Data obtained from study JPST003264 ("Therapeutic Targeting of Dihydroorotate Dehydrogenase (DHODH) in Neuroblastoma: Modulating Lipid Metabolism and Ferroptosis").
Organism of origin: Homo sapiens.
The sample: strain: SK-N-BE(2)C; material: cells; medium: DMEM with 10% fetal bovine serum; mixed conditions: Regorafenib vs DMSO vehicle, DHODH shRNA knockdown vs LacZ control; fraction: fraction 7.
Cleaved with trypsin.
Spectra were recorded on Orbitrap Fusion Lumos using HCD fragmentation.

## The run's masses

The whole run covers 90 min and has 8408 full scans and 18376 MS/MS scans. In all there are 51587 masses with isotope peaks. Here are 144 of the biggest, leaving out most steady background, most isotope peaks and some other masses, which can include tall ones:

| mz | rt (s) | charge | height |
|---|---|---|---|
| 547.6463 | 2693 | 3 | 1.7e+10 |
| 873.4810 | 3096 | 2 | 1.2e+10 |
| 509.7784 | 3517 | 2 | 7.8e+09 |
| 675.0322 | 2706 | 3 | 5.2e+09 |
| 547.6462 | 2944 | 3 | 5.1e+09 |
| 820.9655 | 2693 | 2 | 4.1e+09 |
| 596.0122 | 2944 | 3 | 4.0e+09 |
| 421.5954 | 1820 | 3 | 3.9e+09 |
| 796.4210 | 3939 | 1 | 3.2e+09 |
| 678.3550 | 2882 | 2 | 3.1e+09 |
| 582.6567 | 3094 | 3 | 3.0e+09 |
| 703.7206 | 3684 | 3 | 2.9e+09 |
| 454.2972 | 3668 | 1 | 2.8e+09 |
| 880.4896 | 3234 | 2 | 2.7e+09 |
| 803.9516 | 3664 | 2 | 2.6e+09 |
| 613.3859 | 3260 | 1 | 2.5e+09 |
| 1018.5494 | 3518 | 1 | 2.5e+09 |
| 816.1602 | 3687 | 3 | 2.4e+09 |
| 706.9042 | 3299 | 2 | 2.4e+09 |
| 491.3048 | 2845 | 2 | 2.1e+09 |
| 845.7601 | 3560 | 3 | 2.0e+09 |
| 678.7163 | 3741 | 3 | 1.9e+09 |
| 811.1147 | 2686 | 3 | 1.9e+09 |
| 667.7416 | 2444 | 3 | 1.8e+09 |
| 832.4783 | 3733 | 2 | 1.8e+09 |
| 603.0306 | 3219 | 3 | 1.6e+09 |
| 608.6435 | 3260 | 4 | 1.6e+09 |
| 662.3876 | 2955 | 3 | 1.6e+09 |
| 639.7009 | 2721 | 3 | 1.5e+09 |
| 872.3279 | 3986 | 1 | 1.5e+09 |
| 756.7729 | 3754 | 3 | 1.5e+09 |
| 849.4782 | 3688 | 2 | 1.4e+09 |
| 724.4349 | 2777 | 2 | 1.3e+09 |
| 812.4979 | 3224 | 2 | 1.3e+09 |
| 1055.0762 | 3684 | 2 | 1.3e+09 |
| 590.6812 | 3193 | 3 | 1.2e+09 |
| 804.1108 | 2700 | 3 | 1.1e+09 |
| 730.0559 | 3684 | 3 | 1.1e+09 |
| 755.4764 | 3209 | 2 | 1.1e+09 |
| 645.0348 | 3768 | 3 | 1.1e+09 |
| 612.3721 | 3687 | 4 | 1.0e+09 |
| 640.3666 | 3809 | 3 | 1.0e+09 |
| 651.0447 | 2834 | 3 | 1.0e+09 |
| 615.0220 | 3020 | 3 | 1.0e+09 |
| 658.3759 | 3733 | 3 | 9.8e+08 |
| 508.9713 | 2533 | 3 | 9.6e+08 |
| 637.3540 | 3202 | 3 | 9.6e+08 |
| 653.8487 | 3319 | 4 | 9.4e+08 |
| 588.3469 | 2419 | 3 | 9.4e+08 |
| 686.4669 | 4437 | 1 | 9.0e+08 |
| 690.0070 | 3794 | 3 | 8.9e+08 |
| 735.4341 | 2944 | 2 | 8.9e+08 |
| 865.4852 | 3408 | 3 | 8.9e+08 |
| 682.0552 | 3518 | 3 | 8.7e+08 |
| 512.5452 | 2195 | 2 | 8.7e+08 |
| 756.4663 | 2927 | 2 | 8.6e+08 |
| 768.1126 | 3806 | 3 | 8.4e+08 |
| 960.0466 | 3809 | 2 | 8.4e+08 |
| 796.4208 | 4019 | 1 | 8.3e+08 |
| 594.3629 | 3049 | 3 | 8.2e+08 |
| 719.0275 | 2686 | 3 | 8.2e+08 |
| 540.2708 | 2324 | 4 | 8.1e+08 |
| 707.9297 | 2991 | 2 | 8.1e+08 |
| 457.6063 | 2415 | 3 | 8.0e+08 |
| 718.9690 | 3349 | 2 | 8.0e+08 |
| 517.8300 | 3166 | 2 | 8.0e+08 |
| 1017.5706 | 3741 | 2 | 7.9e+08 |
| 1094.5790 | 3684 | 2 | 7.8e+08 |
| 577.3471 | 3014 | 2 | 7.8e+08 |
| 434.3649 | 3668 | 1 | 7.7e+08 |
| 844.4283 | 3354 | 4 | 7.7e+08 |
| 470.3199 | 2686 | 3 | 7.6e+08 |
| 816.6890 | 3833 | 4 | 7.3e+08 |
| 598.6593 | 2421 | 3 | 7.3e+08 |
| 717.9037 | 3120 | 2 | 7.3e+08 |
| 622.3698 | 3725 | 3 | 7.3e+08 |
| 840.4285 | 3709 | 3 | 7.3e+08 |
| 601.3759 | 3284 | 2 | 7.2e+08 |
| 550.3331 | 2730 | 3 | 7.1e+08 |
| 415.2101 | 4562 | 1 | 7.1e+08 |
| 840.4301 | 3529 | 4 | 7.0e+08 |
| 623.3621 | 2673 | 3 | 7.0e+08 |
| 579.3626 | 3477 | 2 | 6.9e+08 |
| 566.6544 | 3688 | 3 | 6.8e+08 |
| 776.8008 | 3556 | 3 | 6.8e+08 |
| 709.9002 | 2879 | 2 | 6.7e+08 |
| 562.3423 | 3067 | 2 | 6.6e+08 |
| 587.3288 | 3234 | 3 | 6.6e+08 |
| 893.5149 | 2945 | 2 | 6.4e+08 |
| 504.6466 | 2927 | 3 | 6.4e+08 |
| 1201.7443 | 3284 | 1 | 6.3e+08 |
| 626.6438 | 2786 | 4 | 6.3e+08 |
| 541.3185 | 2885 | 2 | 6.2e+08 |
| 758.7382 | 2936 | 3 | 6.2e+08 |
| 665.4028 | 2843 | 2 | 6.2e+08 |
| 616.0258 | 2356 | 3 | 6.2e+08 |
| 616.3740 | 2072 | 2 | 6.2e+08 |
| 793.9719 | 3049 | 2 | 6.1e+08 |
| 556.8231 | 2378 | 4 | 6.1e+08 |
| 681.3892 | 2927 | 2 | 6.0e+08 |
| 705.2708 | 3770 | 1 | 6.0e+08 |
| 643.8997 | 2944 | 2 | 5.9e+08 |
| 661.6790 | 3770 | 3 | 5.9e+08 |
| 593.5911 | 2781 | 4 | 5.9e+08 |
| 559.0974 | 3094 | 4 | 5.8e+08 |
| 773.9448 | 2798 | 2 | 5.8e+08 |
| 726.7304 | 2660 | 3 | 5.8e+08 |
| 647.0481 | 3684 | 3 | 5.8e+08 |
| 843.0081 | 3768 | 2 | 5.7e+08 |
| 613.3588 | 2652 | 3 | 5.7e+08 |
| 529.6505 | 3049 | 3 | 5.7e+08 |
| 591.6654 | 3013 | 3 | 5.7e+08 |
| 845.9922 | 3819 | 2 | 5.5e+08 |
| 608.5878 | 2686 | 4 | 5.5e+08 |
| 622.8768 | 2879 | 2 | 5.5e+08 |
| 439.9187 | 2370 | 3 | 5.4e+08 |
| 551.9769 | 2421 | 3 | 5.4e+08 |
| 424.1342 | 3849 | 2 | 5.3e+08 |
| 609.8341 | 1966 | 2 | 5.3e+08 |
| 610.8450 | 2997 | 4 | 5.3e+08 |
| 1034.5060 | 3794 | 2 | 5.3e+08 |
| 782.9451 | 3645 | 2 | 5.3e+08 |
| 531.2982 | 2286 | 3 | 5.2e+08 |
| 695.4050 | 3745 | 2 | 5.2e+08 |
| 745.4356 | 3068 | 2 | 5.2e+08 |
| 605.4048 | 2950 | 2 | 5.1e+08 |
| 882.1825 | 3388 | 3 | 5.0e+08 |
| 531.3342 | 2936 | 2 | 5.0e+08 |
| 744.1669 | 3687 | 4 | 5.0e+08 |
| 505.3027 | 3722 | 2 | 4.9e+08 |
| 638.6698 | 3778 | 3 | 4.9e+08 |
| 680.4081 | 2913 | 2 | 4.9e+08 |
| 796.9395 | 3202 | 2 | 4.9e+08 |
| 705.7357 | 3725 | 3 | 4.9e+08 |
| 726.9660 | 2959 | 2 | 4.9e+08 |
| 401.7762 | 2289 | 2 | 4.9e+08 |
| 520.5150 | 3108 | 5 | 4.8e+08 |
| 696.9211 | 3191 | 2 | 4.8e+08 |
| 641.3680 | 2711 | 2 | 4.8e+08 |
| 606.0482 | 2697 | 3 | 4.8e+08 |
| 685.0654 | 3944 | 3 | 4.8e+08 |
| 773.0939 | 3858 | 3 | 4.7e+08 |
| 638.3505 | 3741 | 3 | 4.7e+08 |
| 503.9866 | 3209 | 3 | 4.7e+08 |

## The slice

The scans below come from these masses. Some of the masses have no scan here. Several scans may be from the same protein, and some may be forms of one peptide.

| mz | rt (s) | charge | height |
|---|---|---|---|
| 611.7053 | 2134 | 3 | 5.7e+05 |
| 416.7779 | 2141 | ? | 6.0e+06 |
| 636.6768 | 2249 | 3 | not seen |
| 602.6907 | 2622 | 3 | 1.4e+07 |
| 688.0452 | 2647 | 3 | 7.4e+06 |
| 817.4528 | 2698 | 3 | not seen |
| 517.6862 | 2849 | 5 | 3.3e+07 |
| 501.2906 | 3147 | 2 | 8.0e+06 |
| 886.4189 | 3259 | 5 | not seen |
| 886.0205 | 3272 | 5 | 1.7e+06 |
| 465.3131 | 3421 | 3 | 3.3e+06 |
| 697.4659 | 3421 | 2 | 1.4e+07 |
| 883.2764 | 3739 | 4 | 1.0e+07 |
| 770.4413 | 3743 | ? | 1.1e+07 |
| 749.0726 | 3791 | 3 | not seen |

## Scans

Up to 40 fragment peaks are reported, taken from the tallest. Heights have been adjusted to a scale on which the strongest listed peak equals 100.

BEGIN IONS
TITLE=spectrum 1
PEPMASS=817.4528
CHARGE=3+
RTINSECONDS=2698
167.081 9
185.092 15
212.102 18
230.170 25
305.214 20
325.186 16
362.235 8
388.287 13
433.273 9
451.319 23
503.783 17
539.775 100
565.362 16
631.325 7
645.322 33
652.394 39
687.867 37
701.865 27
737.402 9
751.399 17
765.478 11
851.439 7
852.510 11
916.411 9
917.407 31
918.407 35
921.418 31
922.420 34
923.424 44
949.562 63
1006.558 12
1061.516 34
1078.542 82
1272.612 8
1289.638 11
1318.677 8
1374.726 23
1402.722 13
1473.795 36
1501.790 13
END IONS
Peak assignments: 539.775 b8²⁺, 1078.542 b8, 949.562 y6, 652.394 y3, 1473.795 a12, 1061.516 b8-NH3, 645.322 b10²⁺, 701.865 b11²⁺, 1374.726 a11, 451.319 y1, 305.214 intact tag, 212.102 int. PN, 751.399 b12²⁺, 565.362 y2, 325.186 int. PNL, 185.092 int. PS, 1402.722 b11, 1501.790 b12, 852.510 y5, 765.478 y4, 1289.638 b10, 167.081 int. PS-H2O, 433.273 b2, 362.235 b1, 1272.612 b10-NH3
Match: [+304.2071]-GASGTREDPNLVPSISNK[+304.2071] (confidence 0.99)

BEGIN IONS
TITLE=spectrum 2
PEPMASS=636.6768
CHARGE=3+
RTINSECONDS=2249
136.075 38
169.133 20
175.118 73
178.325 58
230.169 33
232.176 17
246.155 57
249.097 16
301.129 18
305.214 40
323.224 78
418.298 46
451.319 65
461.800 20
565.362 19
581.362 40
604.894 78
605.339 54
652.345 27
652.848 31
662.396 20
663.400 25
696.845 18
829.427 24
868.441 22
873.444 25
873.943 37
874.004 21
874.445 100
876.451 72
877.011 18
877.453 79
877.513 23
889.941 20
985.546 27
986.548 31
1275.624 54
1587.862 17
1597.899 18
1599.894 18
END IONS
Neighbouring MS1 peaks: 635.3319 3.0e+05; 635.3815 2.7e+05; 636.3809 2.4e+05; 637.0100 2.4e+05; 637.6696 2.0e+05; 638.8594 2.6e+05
Peak assignments: 175.118 y1, 246.155 y2, 605.339 y5, 1275.624 y10, 305.214 intact tag, 136.075 Y immonium, 652.848 b8²⁺ isotope, 652.345 b8²⁺, 829.427 y7
Match: [+304.2071]-ATRPWYSHPVYAR (confidence 0.90)

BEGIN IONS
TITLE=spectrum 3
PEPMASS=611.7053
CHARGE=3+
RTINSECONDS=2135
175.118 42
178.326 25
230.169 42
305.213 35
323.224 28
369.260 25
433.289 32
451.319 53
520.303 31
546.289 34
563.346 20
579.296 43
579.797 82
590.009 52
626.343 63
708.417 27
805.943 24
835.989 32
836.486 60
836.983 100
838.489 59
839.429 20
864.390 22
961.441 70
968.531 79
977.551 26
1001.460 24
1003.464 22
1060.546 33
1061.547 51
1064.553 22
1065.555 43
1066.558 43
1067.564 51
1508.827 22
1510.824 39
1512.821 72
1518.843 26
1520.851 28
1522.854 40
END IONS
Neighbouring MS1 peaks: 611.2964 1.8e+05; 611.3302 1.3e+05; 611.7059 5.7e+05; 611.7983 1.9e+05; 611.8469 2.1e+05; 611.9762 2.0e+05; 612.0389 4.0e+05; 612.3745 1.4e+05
Peak assignments: 968.531 y5, 451.319 y1, 305.213 intact tag, 433.289 b2²⁺, 708.417 y3, 369.260 b1²⁺, 563.346 b4²⁺
Match: [+304.2071]-K[+304.2071]QPYEQK[+304.2071] (confidence 0.35); else something unlisted (confidence 0.65)

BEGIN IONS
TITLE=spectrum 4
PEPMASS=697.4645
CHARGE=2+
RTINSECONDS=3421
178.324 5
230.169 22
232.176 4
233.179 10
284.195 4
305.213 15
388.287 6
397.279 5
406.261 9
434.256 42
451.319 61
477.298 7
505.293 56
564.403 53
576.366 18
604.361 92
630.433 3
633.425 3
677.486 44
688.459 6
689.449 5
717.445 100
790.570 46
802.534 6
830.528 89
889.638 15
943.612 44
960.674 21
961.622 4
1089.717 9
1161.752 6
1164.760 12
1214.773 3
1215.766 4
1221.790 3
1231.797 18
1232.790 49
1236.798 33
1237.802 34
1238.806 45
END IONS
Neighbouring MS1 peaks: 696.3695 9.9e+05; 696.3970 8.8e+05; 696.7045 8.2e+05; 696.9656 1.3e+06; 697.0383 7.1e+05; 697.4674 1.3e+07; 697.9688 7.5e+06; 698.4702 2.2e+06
Peak assignments: 717.445 b4, 604.361 b3, 830.528 b5, 451.319 y1, 505.293 b2, 564.403 y2, 790.570 y4, 677.486 y3, 943.612 b6, 434.256 b1, 960.674 y6, 576.366 a3, 889.638 y5, 305.213 intact tag, 406.261 a1, 477.298 a2, 802.534 a5, 688.459 parent-H2O²⁺, 689.449 a4, 397.279 int. AVLL, 284.195 int. AVL
Match: [+304.2071]-EAVLLLK[+304.2071] (confidence 0.99)

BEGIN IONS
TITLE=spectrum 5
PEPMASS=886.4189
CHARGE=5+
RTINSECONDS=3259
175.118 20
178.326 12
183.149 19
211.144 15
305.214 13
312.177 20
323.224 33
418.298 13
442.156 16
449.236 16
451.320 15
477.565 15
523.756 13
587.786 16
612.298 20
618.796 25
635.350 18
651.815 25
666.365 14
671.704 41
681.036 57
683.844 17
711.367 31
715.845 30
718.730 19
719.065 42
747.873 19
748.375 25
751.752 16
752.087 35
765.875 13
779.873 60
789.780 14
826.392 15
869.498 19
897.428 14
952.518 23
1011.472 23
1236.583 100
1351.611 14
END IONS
Peak assignments: 1236.583 y10, 779.873 b10²⁺, 711.367 y5, 715.845 b9²⁺, 618.796 y10²⁺, 651.815 b8²⁺, 1011.472 y8, 175.118 y1, 312.177 y2, 612.298 y4, 183.149 int. PL-CO, 587.786 b7²⁺, 449.236 y3, 826.392 y6, 211.144 int. PL, 897.428 y7, 1351.611 y11, 305.214 intact tag, 523.756 b6²⁺
Match: [+304.2071]-RGSM[+15.9949]YMQQQQPLLSTQDFNMAADIDPQNADVYHHR picked at isotope +2 (confidence 0.55); else [+304.2071]-RGSMYM[+15.9949]QQQQPLLSTQDFNMAADIDPQNADVYHHR picked at isotope +2 (confidence 0.30); else something unlisted (confidence 0.15)
Positional isomers that this scan does not fully resolve.

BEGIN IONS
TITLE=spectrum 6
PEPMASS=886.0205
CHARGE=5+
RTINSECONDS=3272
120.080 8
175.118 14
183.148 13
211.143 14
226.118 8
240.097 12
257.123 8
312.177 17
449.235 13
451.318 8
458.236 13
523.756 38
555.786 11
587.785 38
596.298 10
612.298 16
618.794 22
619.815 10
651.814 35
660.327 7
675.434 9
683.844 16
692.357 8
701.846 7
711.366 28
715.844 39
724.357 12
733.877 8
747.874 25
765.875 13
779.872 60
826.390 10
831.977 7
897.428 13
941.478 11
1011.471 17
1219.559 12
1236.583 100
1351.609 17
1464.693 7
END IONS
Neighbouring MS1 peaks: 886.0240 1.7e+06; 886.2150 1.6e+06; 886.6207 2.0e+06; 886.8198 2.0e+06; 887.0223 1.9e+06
Peak assignments: 1236.583 y10, 779.872 b10²⁺, 715.844 b9²⁺, 587.785 b7²⁺, 523.756 b6²⁺, 651.814 b8²⁺, 711.366 y5, 618.794 y10²⁺, 1011.471 y8, 312.177 y2, 1351.609 y11, 612.298 y4, 211.143 int. PL, 175.118 y1, 897.428 y7, 183.148 int. PL-CO, 458.236 b5²⁺, 449.235 y3, 1219.559 y10-NH3, 941.478 b13²⁺, 826.390 y6, 120.080 F immonium, 226.118 int. QP, 257.123 int. QQ, 1464.693 y12
Match: [+304.2071]-RGSM[+15.9949]YMQQQQPLLSTQDFNMAADIDPQNADVYHHR (confidence 0.95)

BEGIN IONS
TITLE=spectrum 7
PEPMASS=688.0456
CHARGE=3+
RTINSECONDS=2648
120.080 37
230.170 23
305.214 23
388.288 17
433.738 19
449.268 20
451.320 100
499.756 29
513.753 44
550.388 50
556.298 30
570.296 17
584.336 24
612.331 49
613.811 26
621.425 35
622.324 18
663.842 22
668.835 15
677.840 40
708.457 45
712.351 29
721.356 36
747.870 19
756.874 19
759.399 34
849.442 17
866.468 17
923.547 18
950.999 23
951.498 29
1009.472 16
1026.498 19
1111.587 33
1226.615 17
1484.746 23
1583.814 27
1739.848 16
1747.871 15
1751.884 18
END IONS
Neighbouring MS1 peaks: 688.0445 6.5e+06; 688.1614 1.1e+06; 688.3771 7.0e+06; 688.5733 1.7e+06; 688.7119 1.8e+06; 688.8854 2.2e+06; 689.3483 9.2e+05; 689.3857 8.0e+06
Peak assignments: 451.320 y1, 550.388 y2, 708.457 y4, 513.753 b5²⁺, 677.840 b8²⁺, 120.080 F immonium, 721.356 b9²⁺, 621.425 y3, 712.351 b9-H2O²⁺, 1583.814 y11-H2O, 613.811 b7²⁺, 305.214 intact tag, 756.874 b10²⁺, 1026.498 b5, 747.870 b10-H2O²⁺, 433.738 b4²⁺, 923.547 y6, 849.442 b4-NH3, 866.468 b4, 1226.615 b7, 570.296 b6²⁺, 1009.472 b5-NH3, 668.835 b8-H2O²⁺
Match: [+304.2071]-RFEEC[+57.0215]ISQSAVK[+304.2071] (confidence 0.99)

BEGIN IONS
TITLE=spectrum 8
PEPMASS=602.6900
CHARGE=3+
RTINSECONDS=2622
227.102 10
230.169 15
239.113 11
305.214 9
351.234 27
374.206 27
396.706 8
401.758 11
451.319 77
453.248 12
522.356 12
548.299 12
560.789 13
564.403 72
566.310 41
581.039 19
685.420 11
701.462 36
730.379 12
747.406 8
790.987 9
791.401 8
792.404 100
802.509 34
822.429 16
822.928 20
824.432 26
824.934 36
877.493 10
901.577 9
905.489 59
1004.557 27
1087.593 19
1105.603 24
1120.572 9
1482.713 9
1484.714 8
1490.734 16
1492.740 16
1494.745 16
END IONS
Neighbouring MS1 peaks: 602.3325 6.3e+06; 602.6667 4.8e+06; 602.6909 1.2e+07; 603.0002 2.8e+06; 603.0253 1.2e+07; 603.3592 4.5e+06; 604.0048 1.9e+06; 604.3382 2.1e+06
Peak assignments: 792.404 b5, 451.319 y1, 564.403 y2, 905.489 b6, 566.310 b3, 701.462 y3, 802.509 y4, 351.234 y3²⁺, 1004.557 b7, 1105.603 b8, 1087.593 b8-H2O, 548.299 b3-H2O, 401.758 y4²⁺, 239.113 int. TH, 227.102 int. PE, 877.493 a6, 901.577 y5, 305.214 intact tag
Match: [+304.2071]-SSSPELVTHLK[+304.2071] (confidence 0.99)

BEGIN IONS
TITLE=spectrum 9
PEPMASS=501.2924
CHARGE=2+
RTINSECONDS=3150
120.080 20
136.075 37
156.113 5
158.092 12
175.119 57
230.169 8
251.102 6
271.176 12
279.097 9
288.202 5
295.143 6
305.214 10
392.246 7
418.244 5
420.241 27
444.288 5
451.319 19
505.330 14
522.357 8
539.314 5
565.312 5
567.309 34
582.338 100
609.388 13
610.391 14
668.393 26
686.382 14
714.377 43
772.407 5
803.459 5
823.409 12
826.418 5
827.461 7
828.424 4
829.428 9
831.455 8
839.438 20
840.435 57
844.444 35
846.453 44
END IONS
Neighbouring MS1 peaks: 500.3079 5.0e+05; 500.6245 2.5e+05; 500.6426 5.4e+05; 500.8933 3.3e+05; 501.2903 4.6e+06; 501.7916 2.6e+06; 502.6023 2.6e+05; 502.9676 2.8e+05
Peak assignments: 175.119 y1, 714.377 b6, 567.309 b5, 120.080 F immonium, 686.382 a6, 271.176 y2-NH3, 158.092 y1-NH3, 827.461 b7, 418.244 y3-NH3, 539.314 a5, 288.202 y2
Match: [+42.0106]-VSPLQFLR (confidence 0.85); else something unlisted (confidence 0.15)

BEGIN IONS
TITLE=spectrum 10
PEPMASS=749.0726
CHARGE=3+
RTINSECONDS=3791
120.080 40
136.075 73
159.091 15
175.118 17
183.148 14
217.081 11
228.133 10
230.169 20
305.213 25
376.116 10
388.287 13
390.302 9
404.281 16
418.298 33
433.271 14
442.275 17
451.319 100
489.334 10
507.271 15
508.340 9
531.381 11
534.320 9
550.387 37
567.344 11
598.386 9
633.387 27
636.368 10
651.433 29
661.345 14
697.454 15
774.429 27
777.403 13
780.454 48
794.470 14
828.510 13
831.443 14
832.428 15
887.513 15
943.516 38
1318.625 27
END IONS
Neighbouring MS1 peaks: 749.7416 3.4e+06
Peak assignments: 451.319 y1, 136.075 Y immonium, 780.454 b4, 120.080 F immonium, 943.516 b5, 550.387 y2, 651.433 y3, 633.387 b3, 1318.625 b8, 305.213 intact tag, 433.271 b1, 376.116 int. MED, 534.320 b2
Match: [+304.2071]-QTVFYMEDYLTVK[+304.2071] (confidence 0.99)
Probable co-eluting peptide: [+304.2071]-SDPGLLTNTMDVFVK[+304.2071]/3 at m/z 749.09, with 507.271 b2, 661.345 b4, 697.454 y3, 774.429 b5, 887.513 b6

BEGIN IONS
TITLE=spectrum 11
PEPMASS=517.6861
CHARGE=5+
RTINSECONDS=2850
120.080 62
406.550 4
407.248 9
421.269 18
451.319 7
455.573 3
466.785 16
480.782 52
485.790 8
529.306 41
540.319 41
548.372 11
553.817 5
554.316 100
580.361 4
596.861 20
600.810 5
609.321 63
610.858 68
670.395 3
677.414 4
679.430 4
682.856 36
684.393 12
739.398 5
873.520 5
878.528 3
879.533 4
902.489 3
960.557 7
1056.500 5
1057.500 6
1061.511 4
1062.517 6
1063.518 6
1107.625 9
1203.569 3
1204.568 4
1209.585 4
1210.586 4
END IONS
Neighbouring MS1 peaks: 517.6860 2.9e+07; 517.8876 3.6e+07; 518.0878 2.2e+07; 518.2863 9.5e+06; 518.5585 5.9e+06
Peak assignments: 554.316 b7²⁺, 610.858 b8²⁺, 609.321 y7²⁺, 120.080 F immonium, 480.782 b6²⁺, 529.306 y6²⁺, 682.856 y8²⁺, 421.269 y4²⁺, 684.393 b9²⁺, 548.372 y2, 1107.625 b7, 407.248 b5²⁺, 485.790 y5²⁺, 960.557 b6, 451.319 y1, 600.810 y7-NH3²⁺, 739.398 y9²⁺, 406.550 y7³⁺, 455.573 y8³⁺
Match: [+304.2071]-RPPSAFFLFC[+57.0215]SEHRPK[+304.2071] (confidence 0.99)

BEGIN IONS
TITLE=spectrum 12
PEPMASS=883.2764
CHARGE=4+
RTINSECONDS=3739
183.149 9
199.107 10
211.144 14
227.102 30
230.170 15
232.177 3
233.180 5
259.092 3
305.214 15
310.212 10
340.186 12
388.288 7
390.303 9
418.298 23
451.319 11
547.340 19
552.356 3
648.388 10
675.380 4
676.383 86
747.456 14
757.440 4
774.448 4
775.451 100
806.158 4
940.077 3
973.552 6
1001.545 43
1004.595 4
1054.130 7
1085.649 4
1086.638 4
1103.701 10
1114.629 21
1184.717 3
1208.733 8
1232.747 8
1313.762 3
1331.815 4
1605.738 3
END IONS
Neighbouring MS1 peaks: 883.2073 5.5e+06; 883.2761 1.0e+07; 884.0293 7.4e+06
Peak assignments: 775.451 b4, 676.383 b3, 1001.545 b6, 227.102 int. PE, 418.298 b1, 1114.629 b7, 547.340 b2, 305.214 intact tag, 747.456 a4, 211.144 int. LP, 340.186 int. PEL, 451.319 y1, 199.107 int. PE-CO, 1103.701 y4, 648.388 a3, 310.212 int. PLV, 390.303 a1, 183.149 int. LP-CO, 1232.747 y5, 1208.733 y13²⁺, 1054.130 y10²⁺, 973.552 a6, 1331.815 y6, 1004.595 y9²⁺, 1086.638 a7, 806.158 y13³⁺, 757.440 b4-H2O, 259.092 int. EE, 940.077 y8²⁺, 552.356 y4²⁺
Match: [+304.2071]-IEEVPELPLVVEDK[+304.2071]VEGYK[+304.2071]K[+304.2071] (confidence 0.99)

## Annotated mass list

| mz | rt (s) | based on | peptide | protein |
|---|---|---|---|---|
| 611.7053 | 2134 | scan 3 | [+304.2071]-K[+304.2071]QPYEQK[+304.2071] (only a guess) | HMGB2, if the peptide is right |
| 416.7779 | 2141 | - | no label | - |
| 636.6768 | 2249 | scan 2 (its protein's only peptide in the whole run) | [+304.2071]-ATRPWYSHPVYAR | GEMIN8 (rests on one peptide) |
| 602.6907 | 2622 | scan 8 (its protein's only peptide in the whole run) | [+304.2071]-SSSPELVTHLK[+304.2071] | ARHGAP1 (rests on one peptide) |
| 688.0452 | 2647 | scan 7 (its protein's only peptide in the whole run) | [+304.2071]-RFEEC[+57.0215]ISQSAVK[+304.2071] | MFN2 (rests on one peptide) |
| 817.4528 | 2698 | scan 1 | [+304.2071]-GASGTREDPNLVPSISNK[+304.2071] | COX5B |
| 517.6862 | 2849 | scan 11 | [+304.2071]-RPPSAFFLFC[+57.0215]SEHRPK[+304.2071] | HMGB2 |
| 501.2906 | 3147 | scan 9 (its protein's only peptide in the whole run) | [+42.0106]-VSPLQFLR | IGKV6D-41 (rests on one peptide) |
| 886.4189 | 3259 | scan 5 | [+304.2071]-RGSM[+15.9949]YMQQQQPLLSTQDFNMAADIDPQNADVYHHR picked at isotope +2 (site uncertain) | TOMM70 |
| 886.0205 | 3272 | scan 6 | [+304.2071]-RGSM[+15.9949]YMQQQQPLLSTQDFNMAADIDPQNADVYHHR | TOMM70 |
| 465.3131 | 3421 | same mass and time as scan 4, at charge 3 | [+304.2071]-EAVLLLK[+304.2071] | RPL4 |
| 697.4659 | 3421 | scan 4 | [+304.2071]-EAVLLLK[+304.2071] | RPL4 |
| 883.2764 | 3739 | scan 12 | [+304.2071]-IEEVPELPLVVEDK[+304.2071]VEGYK[+304.2071]K[+304.2071] | RPL4 |
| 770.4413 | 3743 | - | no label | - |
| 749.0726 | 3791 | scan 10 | [+304.2071]-QTVFYMEDYLTVK[+304.2071] | PRMT1 |

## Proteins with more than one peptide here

- Scans 4 and 12: 2 peptides of Large ribosomal subunit protein uL4 (RPL4, P36578). These scans cover residues 144-163 and 166-172 of its 427 residues.